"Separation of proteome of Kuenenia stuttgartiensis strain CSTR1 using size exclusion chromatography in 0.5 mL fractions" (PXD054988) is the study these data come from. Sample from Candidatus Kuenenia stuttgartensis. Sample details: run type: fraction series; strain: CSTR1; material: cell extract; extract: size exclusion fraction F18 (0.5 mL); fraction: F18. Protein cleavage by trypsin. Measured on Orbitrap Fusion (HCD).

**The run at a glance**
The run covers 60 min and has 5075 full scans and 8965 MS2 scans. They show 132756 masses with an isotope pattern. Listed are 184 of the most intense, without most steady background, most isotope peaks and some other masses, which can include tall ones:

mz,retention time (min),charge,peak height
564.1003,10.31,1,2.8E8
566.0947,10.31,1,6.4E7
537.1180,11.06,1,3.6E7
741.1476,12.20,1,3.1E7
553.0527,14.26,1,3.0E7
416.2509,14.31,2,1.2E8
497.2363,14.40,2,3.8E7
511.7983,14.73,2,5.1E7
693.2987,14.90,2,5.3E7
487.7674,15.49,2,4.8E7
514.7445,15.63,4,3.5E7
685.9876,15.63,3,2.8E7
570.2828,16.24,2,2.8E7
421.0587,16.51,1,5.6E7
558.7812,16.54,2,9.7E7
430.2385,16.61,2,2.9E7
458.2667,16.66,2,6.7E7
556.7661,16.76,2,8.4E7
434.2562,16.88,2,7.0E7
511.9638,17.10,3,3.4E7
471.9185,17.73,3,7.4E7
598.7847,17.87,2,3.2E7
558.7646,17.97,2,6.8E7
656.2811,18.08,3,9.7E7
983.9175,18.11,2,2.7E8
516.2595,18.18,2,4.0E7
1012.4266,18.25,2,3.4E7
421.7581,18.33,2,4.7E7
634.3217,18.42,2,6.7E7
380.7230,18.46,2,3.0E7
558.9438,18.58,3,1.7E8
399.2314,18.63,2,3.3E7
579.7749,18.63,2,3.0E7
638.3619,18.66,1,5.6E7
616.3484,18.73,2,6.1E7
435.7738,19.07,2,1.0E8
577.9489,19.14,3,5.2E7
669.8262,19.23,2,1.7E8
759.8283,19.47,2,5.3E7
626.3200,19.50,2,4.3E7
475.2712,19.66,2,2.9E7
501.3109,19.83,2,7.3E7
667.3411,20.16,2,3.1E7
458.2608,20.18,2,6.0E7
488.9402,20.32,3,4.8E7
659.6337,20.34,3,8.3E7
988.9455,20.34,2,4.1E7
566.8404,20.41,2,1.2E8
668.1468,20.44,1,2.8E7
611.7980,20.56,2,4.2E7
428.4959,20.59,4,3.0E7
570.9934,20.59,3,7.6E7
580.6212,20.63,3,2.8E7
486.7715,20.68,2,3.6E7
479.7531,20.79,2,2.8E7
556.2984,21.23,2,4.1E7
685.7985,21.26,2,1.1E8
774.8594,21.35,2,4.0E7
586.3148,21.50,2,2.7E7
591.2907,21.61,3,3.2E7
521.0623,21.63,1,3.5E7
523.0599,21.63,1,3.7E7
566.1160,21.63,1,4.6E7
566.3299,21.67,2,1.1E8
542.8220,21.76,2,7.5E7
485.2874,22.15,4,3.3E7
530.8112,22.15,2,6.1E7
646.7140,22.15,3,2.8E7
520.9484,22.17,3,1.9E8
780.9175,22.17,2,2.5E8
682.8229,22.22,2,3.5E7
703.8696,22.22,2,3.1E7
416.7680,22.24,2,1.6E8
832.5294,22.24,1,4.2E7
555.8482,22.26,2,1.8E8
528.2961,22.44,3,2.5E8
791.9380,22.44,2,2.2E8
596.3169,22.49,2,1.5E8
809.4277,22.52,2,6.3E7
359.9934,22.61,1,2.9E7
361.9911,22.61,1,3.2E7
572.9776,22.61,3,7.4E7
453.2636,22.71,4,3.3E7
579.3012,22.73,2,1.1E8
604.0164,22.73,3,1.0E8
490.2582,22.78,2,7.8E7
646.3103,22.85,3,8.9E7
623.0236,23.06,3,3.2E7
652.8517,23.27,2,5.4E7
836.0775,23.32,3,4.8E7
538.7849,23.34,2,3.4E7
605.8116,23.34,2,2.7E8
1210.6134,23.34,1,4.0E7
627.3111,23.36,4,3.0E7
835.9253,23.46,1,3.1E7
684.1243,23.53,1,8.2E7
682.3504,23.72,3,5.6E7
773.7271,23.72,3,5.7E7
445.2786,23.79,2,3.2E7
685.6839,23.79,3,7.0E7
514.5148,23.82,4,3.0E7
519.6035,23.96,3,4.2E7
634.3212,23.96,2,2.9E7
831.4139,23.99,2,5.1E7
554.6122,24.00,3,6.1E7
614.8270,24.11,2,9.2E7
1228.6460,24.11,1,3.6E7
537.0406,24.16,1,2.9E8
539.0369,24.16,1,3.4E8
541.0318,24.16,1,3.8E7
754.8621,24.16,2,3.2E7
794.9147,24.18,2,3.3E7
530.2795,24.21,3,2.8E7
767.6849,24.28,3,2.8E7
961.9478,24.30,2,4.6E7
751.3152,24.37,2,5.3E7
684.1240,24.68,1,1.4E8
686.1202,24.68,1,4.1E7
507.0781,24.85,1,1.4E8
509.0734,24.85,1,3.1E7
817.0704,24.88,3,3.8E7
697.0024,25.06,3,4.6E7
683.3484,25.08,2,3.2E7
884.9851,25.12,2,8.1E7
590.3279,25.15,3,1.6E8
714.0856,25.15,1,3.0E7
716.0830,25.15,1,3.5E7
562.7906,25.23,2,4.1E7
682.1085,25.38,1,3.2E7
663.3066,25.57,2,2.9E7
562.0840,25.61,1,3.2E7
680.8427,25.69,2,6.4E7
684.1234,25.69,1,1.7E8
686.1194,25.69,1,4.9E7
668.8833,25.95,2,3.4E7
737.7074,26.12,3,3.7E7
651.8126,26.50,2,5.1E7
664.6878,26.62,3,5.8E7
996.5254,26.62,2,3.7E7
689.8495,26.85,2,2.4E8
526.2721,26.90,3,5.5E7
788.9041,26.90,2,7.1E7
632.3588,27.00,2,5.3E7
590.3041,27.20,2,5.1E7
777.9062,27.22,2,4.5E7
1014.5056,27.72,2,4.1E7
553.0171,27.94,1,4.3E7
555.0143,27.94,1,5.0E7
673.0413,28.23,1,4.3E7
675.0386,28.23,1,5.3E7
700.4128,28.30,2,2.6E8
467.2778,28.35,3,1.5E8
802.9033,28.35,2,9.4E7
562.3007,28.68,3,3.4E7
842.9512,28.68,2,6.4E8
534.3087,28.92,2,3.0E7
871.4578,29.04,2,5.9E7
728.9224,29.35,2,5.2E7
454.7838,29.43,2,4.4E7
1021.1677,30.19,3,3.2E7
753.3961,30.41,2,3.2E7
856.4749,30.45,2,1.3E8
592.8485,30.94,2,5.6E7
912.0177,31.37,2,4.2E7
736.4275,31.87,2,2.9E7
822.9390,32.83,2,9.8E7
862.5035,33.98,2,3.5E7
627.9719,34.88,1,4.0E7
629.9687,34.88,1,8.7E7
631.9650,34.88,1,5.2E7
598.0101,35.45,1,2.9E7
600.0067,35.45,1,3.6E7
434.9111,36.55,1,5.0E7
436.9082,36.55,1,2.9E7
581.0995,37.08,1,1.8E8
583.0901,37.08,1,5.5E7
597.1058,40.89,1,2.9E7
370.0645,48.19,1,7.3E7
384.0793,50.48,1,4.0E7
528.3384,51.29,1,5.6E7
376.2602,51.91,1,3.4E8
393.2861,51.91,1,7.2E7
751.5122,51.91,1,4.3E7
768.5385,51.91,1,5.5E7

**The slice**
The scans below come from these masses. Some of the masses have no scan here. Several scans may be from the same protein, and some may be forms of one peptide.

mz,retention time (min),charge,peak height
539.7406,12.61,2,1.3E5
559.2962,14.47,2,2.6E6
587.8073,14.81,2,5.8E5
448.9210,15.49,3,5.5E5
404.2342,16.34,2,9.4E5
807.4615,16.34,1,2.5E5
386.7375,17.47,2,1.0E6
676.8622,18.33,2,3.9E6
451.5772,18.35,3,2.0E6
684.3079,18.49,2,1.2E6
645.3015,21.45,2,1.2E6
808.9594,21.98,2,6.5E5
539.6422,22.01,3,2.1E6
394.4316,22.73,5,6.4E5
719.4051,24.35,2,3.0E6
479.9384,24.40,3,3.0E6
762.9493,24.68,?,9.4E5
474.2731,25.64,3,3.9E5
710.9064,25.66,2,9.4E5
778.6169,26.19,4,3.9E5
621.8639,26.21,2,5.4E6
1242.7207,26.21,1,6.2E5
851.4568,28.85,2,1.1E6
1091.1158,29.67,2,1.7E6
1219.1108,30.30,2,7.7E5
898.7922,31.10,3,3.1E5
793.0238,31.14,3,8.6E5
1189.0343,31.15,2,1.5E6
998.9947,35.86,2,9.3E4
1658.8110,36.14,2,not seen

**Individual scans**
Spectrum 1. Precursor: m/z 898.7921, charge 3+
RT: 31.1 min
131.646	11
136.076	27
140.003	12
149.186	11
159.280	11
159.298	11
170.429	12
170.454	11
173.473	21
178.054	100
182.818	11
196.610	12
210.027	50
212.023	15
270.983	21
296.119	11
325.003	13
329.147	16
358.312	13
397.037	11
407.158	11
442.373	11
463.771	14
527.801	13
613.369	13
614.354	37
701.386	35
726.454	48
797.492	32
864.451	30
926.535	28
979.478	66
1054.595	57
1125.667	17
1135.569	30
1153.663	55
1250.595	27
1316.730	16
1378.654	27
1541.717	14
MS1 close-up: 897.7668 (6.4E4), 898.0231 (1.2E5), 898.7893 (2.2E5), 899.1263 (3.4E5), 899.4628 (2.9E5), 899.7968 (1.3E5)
Marked peaks:
y(6): 614.354
y(7): 701.386
y(8): 864.451
y(9): 979.478
y(11): 1135.569
y(12): 1250.595
y(14): 1378.654
y(15): 1541.717
b(5): 613.369
b(6): 726.454
b(7): 797.492
b(8): 926.535
b(8)++: 463.771
b(9): 1054.595
b(9)++: 527.801
b(10): 1153.663
b(11): 1316.730
a(10): 1125.667
internal-AEQ: 329.147
internal-YGAD: 407.158
Y immonium: 136.076
Match: TRIELIAEQVYGADGVDYSPDALAK (0.99)

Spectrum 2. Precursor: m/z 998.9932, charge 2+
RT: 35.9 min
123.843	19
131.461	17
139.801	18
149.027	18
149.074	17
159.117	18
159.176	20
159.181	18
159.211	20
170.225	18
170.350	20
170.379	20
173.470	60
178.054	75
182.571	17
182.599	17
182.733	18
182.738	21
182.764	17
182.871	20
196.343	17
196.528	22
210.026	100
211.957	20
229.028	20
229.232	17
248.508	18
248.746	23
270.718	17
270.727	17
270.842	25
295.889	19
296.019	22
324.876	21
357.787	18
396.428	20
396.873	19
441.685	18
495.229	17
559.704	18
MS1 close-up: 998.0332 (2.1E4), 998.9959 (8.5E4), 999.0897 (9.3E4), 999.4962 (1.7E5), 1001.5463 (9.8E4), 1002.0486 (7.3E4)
Marked peaks: none
Match: unknown

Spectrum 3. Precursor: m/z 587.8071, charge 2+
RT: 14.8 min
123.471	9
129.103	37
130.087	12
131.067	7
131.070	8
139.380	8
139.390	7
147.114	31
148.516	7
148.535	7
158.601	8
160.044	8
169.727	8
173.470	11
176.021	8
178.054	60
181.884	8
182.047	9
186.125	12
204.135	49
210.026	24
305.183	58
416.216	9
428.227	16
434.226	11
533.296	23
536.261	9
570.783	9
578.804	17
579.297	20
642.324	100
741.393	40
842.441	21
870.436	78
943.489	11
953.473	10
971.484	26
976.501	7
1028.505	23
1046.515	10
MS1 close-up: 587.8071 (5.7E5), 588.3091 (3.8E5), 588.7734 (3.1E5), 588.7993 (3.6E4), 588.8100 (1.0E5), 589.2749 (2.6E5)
Marked peaks:
y(1): 147.114
y(2): 204.135
y(3): 305.183
y(4): 434.226
y(5): 533.296
b(3): 428.227
b(5): 642.324
b(6): 741.393
b(7): 870.436
b(8): 971.484
b(9): 1028.505
y(1)-H2O: 129.103
y(1)-NH3: 130.087
y(2)-H2O: 186.125
y(4)-H2O: 416.216
b(8)-H2O: 953.473
a(7): 842.441
a(8): 943.489
precursor-H2O++: 578.804
precursor-NH3++: 579.297
Match: [Carbamidomethyl]-RVDVDVETGK (0.65)

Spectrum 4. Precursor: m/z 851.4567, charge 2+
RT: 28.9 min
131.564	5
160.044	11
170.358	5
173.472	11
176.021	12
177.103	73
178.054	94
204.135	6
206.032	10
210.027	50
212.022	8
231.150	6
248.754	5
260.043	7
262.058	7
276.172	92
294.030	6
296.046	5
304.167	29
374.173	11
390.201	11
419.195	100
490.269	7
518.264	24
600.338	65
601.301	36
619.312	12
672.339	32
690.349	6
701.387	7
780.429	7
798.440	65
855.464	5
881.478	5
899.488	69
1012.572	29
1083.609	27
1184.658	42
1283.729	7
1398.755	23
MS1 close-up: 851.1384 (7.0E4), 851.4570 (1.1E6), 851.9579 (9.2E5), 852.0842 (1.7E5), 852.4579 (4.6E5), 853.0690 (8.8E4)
Marked peaks:
y(2): 204.135
y(4): 390.201
y(6): 600.338
y(7): 701.387
y(8): 798.440
y(9): 899.488
y(10): 1012.572
y(11): 1083.609
y(12): 1184.658
y(13): 1283.729
y(14): 1398.755
b(2): 304.167
b(3): 419.195
b(4): 518.264
b(5): 619.312
b(6): 690.349
y(8)-H2O: 780.429
y(9)-H2O: 881.478
b(5)-H2O: 601.301
b(6)-H2O: 672.339
a(1): 177.103
a(2): 276.172
a(4): 490.269
Match: [Carbamidomethyl]-FVDVTAITPTPLGEGK (0.70)

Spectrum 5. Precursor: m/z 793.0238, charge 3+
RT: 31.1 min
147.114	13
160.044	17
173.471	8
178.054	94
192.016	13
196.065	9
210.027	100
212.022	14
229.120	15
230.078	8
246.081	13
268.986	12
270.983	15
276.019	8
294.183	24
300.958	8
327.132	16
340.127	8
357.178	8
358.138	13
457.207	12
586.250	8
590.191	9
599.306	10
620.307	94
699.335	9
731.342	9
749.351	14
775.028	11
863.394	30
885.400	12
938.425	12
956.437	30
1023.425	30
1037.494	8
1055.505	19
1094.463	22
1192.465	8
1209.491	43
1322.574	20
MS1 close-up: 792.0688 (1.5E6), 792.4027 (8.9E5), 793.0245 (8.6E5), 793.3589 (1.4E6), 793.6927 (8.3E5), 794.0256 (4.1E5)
Marked peaks:
y(1): 147.114
y(2): 294.183
y(5): 620.307
y(6): 749.351
y(7): 863.394
y(8): 1023.425
y(9): 1094.463
y(10): 1209.491
y(11): 1322.574
b(3): 230.078
b(5): 358.138
b(6): 457.207
b(7): 586.250
b(8): 699.335
b(10): 885.400
b(11): 956.437
b(12): 1055.505
y(6)-H2O: 731.342
y(10)-NH3: 1192.465
b(5)-H2O: 340.127
b(11)-H2O: 938.425
b(12)-H2O: 1037.494
internal-VE: 229.120
internal-PND: 327.132
internal-GAVE: 357.178
Match: GGDGAVELADAVIDAC[Carbamidomethyl]NEPNDFK (0.99)

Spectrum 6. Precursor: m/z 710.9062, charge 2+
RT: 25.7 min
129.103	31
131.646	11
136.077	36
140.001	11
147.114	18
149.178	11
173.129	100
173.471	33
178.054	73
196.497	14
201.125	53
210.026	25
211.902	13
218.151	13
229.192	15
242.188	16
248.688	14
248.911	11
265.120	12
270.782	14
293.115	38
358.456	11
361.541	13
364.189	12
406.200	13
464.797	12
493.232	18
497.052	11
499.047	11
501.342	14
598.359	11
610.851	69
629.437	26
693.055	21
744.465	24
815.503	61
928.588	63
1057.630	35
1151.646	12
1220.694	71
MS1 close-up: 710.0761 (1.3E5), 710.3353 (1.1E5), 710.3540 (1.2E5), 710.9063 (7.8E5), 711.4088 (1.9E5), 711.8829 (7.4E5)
Marked peaks:
y(1): 147.114
y(2): 218.151
y(5): 501.342
y(6): 629.437
y(7): 744.465
y(8): 815.503
y(9): 928.588
y(9)++: 464.797
y(10): 1057.630
y(11): 1220.694
y(11)++: 610.851
b(2): 201.125
b(3): 364.189
b(4): 493.232
y(1)-H2O: 129.103
a(2): 173.129
internal-KL: 242.188
internal-YE-CO: 265.120
internal-YE: 293.115
internal-YEL: 406.200
Y immonium: 136.077
Match: TVYELADKLGLAK (0.99)

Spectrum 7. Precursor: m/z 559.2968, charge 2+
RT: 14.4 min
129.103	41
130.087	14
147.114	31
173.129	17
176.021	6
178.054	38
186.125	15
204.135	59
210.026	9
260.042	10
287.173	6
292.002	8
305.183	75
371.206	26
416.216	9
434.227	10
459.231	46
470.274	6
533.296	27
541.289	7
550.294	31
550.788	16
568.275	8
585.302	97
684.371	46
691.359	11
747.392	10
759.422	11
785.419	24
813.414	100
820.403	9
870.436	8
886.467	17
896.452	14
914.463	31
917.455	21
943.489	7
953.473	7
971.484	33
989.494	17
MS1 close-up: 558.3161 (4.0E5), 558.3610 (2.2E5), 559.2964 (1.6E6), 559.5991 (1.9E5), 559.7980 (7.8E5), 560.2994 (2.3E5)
Marked peaks:
y(1): 147.114
y(2): 204.135
y(3): 305.183
y(4): 434.227
y(5): 533.296
y(7): 747.392
b(3): 371.206
b(4): 470.274
b(5): 585.302
b(6): 684.371
b(7): 813.414
b(8): 914.463
b(9): 971.484
y(1)-H2O: 129.103
y(1)-NH3: 130.087
y(2)-H2O: 186.125
y(3)-H2O: 287.173
y(4)-H2O: 416.216
b(5)-NH3: 568.275
b(8)-H2O: 896.452
b(9)-H2O: 953.473
a(7): 785.419
a(8): 886.467
a(9): 943.489
precursor-H2O++: 550.294
precursor-NH3++: 550.788
Match: RVDVDVETGK (0.99)

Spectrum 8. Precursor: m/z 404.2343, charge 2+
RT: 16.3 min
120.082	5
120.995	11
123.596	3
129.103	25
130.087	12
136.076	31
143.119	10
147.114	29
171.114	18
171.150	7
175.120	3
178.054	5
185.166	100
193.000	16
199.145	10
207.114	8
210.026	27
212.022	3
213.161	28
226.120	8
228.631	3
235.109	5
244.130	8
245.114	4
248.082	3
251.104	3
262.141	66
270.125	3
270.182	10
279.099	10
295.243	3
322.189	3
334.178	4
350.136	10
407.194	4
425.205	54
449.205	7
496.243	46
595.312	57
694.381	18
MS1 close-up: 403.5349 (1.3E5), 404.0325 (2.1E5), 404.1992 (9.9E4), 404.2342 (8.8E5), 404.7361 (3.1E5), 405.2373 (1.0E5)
Marked peaks:
y(1): 147.114
y(2): 262.141
y(3): 425.205
y(4): 496.243
y(5): 595.312
y(6): 694.381
b(2): 213.161
y(1)-H2O: 129.103
y(1)-NH3: 130.087
y(2)-H2O: 244.130
y(2)-NH3: 245.114
y(3)-H2O: 407.194
a(2): 185.166
internal-VA-CO: 143.119
internal-VA: 171.114
internal-VV-CO: 171.150
internal-VV: 199.145
internal-AY-CO: 207.114
internal-AY: 235.109
internal-YD-CO: 251.104
internal-VVA: 270.182
internal-YD: 279.099
internal-VAY: 334.178
internal-AYD: 350.136
internal-VAYD: 449.205
Y immonium: 136.076
Match: IVVAYDK (0.99)

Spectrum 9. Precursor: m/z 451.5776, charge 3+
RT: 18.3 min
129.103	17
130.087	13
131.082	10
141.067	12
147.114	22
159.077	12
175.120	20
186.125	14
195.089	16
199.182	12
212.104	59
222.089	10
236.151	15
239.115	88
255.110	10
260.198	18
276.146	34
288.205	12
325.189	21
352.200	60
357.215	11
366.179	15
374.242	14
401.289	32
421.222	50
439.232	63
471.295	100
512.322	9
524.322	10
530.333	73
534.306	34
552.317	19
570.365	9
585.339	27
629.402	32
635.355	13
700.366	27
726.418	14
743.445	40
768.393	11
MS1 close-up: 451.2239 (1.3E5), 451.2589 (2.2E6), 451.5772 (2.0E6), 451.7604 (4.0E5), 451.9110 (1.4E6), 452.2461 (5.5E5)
Marked peaks:
y(1): 147.114
y(2): 260.198
y(3): 374.242
y(4): 471.295
y(4)++: 236.151
y(5): 585.339
y(6): 700.366
b(2): 239.115
b(3): 352.200
b(4): 439.232
b(5): 552.317
b(7): 768.393
y(1)-H2O: 129.103
y(1)-NH3: 130.087
y(3)-NH3: 357.215
b(4)-H2O: 421.222
b(5)-H2O: 534.306
b(6)-H2O: 635.355
a(5): 524.322
internal-NP: 212.104
internal-PNI: 325.189
Match: THLSLTDNPNIK (0.99)

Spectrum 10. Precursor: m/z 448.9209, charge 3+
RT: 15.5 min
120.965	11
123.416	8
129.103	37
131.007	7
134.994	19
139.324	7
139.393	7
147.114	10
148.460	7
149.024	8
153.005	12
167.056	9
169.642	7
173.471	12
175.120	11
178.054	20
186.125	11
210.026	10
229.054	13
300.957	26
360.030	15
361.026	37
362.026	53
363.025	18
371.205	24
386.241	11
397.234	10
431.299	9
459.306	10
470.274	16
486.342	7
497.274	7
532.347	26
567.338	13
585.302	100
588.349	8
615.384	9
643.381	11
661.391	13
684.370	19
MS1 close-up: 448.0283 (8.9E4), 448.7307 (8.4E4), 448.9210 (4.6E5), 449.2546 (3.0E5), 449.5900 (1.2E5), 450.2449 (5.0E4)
Compared with scan 7, this peptide measures about 227.16 Da heavier. Shared peaks include scan 7's b(3), b(4), b(5), b(6) and y(1). Shifted by that mass: that scan's y(2) to 431.299 (y(4) here), y(3) to 532.347 (y(5) here), y(4) to 661.391 (y(6) here).
Marked peaks:
y(1): 147.114
y(4): 431.299
y(5): 532.347
y(6): 661.391
b(3): 371.205
b(4): 470.274
b(5): 585.302
b(6): 684.370
y(1)-H2O: 129.103
y(6)-H2O: 643.381
internal-TGKV: 386.241
Match: RVDVDVETGKVK (0.99)

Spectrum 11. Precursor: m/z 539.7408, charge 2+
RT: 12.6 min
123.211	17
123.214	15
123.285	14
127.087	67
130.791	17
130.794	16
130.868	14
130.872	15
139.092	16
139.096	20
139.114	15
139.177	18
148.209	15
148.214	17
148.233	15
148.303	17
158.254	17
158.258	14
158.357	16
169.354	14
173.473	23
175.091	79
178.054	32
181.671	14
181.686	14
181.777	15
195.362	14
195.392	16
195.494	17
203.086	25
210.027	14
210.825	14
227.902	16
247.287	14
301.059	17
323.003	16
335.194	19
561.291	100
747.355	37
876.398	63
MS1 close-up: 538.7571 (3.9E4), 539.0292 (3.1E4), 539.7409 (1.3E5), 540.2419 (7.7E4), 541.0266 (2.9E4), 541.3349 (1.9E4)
Marked peaks:
y(3): 335.194
y(5): 561.291
y(7): 747.355
y(8): 876.398
b(2): 203.086
a(2): 175.091
Match: AMEADPETSK (0.90)

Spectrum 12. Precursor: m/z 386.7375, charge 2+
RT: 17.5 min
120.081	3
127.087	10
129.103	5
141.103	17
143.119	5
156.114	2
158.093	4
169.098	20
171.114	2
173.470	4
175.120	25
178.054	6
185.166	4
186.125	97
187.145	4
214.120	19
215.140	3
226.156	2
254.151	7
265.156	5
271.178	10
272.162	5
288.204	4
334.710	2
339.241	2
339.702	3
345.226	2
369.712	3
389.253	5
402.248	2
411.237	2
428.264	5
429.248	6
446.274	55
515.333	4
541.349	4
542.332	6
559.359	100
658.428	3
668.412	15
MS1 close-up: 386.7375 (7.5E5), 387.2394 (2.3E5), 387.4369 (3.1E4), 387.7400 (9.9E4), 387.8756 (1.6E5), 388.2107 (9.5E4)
Marked peaks:
y(1): 175.120
y(2): 288.204
y(3): 389.253
y(4): 446.274
y(5): 559.359
y(6): 658.428
b(2): 214.120
y(1)-NH3: 158.093
y(2)-NH3: 271.178
y(4)-H2O: 428.264
y(4)-NH3: 429.248
y(5)-H2O: 541.349
y(5)-NH3: 542.332
a(2): 186.125
internal-IG-CO: 143.119
internal-IG: 171.114
internal-TI-CO: 187.145
internal-TI: 215.140
internal-IGT-H2O: 254.151
internal-IGT: 272.162
Match: NVIGTIR (0.99)

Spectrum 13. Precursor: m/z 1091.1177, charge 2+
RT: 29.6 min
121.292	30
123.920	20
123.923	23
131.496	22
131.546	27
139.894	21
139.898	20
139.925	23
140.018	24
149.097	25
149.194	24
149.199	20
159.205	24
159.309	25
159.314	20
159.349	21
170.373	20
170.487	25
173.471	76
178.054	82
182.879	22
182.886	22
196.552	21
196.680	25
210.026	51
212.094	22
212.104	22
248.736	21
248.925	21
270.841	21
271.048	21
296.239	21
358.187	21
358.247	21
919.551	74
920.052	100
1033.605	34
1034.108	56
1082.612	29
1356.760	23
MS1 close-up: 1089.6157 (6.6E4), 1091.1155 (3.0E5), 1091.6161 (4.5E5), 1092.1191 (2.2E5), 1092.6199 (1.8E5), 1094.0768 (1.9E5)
Marked peaks: none
Match: none found

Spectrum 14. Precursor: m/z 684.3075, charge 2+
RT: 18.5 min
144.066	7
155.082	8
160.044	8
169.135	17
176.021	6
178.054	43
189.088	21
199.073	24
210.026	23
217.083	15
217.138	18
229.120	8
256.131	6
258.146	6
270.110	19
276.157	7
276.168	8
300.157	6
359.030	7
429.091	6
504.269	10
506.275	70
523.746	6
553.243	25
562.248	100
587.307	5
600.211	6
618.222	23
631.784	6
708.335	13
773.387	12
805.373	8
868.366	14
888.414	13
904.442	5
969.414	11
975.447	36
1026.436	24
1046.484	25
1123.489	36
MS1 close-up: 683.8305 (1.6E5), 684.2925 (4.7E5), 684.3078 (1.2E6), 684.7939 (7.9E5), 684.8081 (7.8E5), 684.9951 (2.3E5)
Marked peaks:
y(4): 506.275
y(6): 708.335
y(7): 868.366
y(8): 969.414
y(9): 1026.436
y(10): 1123.489
y(10)++: 562.248
y(10)-H2O++: 553.243
a(2): 217.138
internal-PG: 155.082
internal-PGT: 256.131
internal-PGTC[Carbamidomethyl]SD: 618.222
Match: LMPGTC[Carbamidomethyl]SDPAYR (0.99)

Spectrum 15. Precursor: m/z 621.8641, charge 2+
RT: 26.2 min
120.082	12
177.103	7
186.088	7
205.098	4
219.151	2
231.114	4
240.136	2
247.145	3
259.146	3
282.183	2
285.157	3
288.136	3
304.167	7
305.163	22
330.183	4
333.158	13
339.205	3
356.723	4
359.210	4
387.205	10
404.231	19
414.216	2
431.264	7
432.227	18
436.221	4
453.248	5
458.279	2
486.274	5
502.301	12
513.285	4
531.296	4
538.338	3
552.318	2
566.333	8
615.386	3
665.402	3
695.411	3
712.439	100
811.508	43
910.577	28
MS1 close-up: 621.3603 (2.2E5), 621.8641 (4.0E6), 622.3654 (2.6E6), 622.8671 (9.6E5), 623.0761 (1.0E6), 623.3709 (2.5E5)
Marked peaks:
y(4): 431.264
y(5): 502.301
y(6): 615.386
y(7): 712.439
y(7)++: 356.723
y(8): 811.508
y(9): 910.577
b(3): 186.088
b(4): 333.158
b(5): 432.227
b(6): 531.296
y(7)-NH3: 695.411
b(5)-H2O: 414.216
b(6)-H2O: 513.285
a(4): 305.163
a(5): 404.231
internal-GF-CO: 177.103
internal-GF: 205.098
internal-FV-CO: 219.151
internal-FV: 247.145
internal-PIA: 282.183
internal-GNI: 285.157
internal-GFV: 304.167
internal-PIAG: 339.205
internal-PIAGN: 453.248
internal-PIAGNI: 566.333
F immonium: 120.082
Match: GAGFVVPIAGNIK (0.99)

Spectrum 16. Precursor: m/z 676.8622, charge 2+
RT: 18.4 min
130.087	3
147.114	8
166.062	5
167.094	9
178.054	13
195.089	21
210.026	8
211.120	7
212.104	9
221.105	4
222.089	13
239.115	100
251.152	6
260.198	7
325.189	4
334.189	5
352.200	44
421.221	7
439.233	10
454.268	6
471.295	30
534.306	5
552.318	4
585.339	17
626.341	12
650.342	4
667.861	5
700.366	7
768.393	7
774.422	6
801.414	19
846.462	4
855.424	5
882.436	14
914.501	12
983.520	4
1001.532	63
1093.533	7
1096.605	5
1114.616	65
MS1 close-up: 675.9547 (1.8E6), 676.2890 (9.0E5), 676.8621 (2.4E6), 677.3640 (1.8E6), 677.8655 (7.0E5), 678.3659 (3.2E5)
Same neutral mass as scan 9, at another charge and at about the same time. Recurring here: scan 9's b(4), b(5), b(7), y(1), y(2), y(4), y(5) and y(6).
Marked peaks:
y(1): 147.114
y(2): 260.198
y(4): 471.295
y(5): 585.339
y(6): 700.366
y(7): 801.414
y(8): 914.501
y(9): 1001.532
y(10): 1114.616
y(11)++: 626.341
b(2): 239.115
b(3): 352.200
b(4): 439.233
b(5): 552.318
b(7): 768.393
b(8): 882.436
b(10): 1093.533
y(1)-NH3: 130.087
y(4)-NH3: 454.268
y(9)-H2O: 983.520
y(10)-H2O: 1096.605
b(2)-H2O: 221.105
b(3)-H2O: 334.189
b(4)-H2O: 421.221
b(5)-H2O: 534.306
a(2): 211.120
precursor-H2O++: 667.861
internal-NP: 212.104
internal-HL: 251.152
internal-PNI: 325.189
Match: THLSLTDNPNIK (0.99)

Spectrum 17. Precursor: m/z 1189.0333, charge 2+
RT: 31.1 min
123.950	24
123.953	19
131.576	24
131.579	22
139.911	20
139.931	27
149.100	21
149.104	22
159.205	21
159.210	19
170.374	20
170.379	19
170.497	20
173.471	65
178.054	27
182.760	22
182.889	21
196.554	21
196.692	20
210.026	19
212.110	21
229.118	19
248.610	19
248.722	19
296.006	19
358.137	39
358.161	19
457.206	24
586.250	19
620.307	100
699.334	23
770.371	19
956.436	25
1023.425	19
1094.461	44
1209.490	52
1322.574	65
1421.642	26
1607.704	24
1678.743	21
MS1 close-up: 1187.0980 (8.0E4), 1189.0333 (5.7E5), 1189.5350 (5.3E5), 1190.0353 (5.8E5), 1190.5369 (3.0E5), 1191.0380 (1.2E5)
The same neutral mass as scan 5, in a different charge state and at about the same time. The peaks in common include scan 5's b(7), b(8), b(11), y(5), y(8), y(9), y(10) and y(11).
Marked peaks:
y(5): 620.307
y(8): 1023.425
y(9): 1094.461
y(10): 1209.490
y(11): 1322.574
y(12): 1421.642
y(14): 1607.704
y(15): 1678.743
b(5): 358.137
b(6): 457.206
b(7): 586.250
b(8): 699.334
b(9): 770.371
b(11): 956.436
internal-VE: 229.118
Match: GGDGAVELADAVIDAC[Carbamidomethyl]NEPNDFK (0.99)

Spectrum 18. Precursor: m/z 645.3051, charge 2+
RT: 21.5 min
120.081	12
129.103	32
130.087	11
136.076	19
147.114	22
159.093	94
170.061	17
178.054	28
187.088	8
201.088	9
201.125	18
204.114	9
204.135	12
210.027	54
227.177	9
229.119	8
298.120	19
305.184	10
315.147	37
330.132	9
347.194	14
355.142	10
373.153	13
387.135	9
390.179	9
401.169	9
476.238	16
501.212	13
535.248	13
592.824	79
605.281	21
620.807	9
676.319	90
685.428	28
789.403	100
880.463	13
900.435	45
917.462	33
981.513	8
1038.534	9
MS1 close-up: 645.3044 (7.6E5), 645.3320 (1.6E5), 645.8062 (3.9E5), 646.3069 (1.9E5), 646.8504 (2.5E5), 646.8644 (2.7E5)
Marked peaks:
y(1): 147.114
y(3): 347.194
y(4): 476.238
y(5): 605.281
y(6): 676.319
y(7): 789.403
y(8): 917.462
b(3): 373.153
b(4): 501.212
y(1)-H2O: 129.103
y(1)-NH3: 130.087
y(8)-NH3: 900.435
b(3)-H2O: 355.142
internal-AE: 201.088
internal-WQ: 315.147
internal-AEE: 330.132
internal-AEEA: 401.169
W immonium: 159.093
Match: ADWQIAEEAEK (0.99)

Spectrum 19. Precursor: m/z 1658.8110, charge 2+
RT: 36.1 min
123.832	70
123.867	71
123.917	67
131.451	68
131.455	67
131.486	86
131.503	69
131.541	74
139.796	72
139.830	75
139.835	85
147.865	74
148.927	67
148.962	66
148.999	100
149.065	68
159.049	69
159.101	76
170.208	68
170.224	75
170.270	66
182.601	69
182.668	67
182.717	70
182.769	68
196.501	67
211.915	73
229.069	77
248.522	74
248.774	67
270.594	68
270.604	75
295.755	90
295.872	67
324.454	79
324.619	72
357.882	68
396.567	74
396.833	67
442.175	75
Marked peaks: none
Match: no reliable match

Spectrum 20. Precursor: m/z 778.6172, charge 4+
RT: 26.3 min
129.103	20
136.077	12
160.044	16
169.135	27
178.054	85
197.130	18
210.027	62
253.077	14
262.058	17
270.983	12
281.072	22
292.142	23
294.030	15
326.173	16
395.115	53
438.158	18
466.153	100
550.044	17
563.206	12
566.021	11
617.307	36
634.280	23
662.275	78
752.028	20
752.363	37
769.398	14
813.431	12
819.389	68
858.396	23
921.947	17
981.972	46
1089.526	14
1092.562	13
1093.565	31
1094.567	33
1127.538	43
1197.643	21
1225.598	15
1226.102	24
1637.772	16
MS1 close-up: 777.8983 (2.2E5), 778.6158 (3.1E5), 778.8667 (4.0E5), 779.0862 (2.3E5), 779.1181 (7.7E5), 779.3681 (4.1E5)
Marked peaks:
y(9): 1089.526
y(13): 1637.772
y(13)++: 819.389
y(16)++: 981.972
y(19)++: 1127.538
y(19)+++: 752.028
y(21)++: 1225.598
b(2): 281.072
b(4): 395.115
b(5): 466.153
b(6): 563.206
b(7): 662.275
b(9): 858.396
y(1)-H2O: 129.103
y(7)-H2O: 813.431
a(2): 253.077
a(5): 438.158
a(7): 634.280
internal-PV-CO: 169.135
internal-PV: 197.130
internal-PGH: 292.142
internal-PLD: 326.173
internal-PGHPLD: 617.307
Y immonium: 136.077
y(19)+++ isotope: 752.363
y(21)++ isotope: 1226.102
Match: C[Pyro-carbamidomethyl]HGGAPVPVPGHPLDPC[Carbamidomethyl]YKEENVGWVEK (0.40)

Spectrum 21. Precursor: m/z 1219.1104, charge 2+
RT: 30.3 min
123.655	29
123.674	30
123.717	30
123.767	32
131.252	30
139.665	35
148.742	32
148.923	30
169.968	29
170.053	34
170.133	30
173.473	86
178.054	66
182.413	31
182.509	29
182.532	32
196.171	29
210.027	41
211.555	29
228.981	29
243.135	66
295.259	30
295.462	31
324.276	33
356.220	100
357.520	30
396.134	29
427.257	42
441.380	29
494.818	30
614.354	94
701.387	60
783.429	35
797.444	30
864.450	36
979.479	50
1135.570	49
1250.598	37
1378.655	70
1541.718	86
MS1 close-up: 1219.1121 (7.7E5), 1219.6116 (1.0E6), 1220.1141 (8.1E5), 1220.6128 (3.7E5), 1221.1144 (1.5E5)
Compared with scan 1, this peptide measures about 257.15 Da lighter. The peaks in common include scan 1's y(6), y(7), y(8), y(9), y(11), y(12), y(14) and y(15). Moved by the same mass: scan 1's b(5) to 356.220 (b(3) here), b(9) to 797.444 (b(7) here).
Marked peaks:
y(6): 614.354
y(7): 701.387
y(8): 864.450
y(9): 979.479
y(11): 1135.570
y(12): 1250.598
y(14): 1378.655
y(15): 1541.718
b(2): 243.135
b(3): 356.220
b(7): 797.444
internal-ELIA: 427.257
Match: IELIAEQVYGADGVDYSPDALAK (0.98)

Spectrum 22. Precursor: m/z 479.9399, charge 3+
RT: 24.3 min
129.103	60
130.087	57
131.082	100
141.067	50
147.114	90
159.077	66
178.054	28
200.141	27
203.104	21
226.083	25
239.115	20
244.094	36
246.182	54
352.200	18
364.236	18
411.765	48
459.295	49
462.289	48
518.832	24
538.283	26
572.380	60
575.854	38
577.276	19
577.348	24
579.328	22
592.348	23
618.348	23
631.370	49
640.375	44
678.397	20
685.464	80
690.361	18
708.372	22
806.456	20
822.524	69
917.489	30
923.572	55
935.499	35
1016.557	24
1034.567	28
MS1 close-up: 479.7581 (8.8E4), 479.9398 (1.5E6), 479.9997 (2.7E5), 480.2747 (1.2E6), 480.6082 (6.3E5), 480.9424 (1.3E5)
Marked peaks:
y(1): 147.114
y(2): 246.182
y(4): 459.295
y(5): 572.380
y(6): 685.464
y(7): 822.524
y(7)++: 411.765
y(8): 923.572
y(8)++: 462.289
y(9)++: 518.832
y(10)++: 575.854
y(11)++: 640.375
b(2): 159.077
y(1)-H2O: 129.103
y(1)-NH3: 130.087
y(11)-H2O++: 631.370
b(2)-H2O: 141.067
b(10)-H2O++: 538.283
a(2): 131.082
internal-EN-H2O: 226.083
internal-TH: 239.115
internal-EN: 244.094
internal-LTH: 352.200
internal-HLI: 364.236
Match: GTENLTHLINVVK (0.99)

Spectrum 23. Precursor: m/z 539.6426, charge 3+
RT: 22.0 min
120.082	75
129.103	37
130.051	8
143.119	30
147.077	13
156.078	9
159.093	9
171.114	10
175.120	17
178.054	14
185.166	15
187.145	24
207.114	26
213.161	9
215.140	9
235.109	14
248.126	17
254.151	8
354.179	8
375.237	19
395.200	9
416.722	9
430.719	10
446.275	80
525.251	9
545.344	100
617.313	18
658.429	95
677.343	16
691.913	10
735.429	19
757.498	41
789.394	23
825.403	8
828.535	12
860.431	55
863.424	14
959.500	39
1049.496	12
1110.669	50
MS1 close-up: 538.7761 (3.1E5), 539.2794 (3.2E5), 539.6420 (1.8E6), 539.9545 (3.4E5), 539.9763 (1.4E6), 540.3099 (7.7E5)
Marked peaks:
y(1): 175.120
y(3): 375.237
y(4): 446.275
y(5): 545.344
y(6): 658.429
y(7): 757.498
y(8): 828.535
y(11): 1110.669
y(14)++: 691.913
y(15)++: 735.429
b(2): 235.109
b(8): 789.394
b(8)++: 395.200
b(9): 860.431
b(9)++: 430.719
b(10): 959.500
a(2): 207.114
internal-AV-CO: 143.119
internal-AV: 171.114
internal-VL-CO: 185.166
internal-VL: 213.161
internal-PNAA: 354.179
F immonium: 120.082
Match: FSGSKPNAAVLVATVR (0.99)

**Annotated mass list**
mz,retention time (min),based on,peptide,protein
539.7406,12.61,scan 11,AMEADPETSK,ftsH
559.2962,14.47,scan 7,RVDVDVETGK,ftsH
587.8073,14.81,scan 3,[Carbamidomethyl]-RVDVDVETGK (uncertain),"ftsH, if the peptide is right"
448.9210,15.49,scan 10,RVDVDVETGKVK,ftsH
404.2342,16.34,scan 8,IVVAYDK,ftsH
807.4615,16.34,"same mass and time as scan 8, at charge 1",IVVAYDK,ftsH
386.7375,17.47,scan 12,NVIGTIR,ftsH
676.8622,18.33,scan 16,THLSLTDNPNIK,ftsH
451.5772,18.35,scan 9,THLSLTDNPNIK,ftsH
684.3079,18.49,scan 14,LMPGTC[Carbamidomethyl]SDPAYR,ftsH
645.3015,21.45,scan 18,ADWQIAEEAEK,ftsH
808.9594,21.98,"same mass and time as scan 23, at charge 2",FSGSKPNAAVLVATVR,ftsH
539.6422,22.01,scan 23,FSGSKPNAAVLVATVR,ftsH
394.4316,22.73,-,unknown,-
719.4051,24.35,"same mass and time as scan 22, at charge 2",GTENLTHLINVVK,ftsH
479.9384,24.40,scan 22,GTENLTHLINVVK,ftsH
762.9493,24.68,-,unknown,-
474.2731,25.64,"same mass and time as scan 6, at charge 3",TVYELADKLGLAK,ftsH
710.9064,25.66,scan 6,TVYELADKLGLAK,ftsH
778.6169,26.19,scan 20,C[Pyro-carbamidomethyl]HGGAPVPVPGHPLDPC[Carbamidomethyl]YKEENVGWVEK (only a guess),"ftsH, if the peptide is right"
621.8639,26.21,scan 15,GAGFVVPIAGNIK,ftsH
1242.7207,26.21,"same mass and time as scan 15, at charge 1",GAGFVVPIAGNIK,ftsH
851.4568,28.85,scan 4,[Carbamidomethyl]-FVDVTAITPTPLGEGK (uncertain),"ftsH, if the peptide is right"
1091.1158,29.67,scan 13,unknown,-
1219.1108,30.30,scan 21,IELIAEQVYGADGVDYSPDALAK,ftsH
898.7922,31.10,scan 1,TRIELIAEQVYGADGVDYSPDALAK,ftsH
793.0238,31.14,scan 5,GGDGAVELADAVIDAC[Carbamidomethyl]NEPNDFK,ftsH
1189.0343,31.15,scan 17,GGDGAVELADAVIDAC[Carbamidomethyl]NEPNDFK,ftsH
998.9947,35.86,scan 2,unknown,-
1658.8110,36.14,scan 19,unknown,-

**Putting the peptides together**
- Scans 1, 5, 6, 7, 8, 9, 10, 11, 12, 14, 15, 16, 17, 18, 21, 22 and 23: 15 peptides of Formate--tetrahydrofolate ligase (ftsH, Q1PUK7, Kuenenia stuttgartiensis). These scans cover residues 9-19, 23-35, 97-103, 244-250, 339-354, 386-398, 442-464, 475-499, 502-511, 519-530 and 548-584 of its 587 residues. Scans 3, 4 and 20 may belong here too.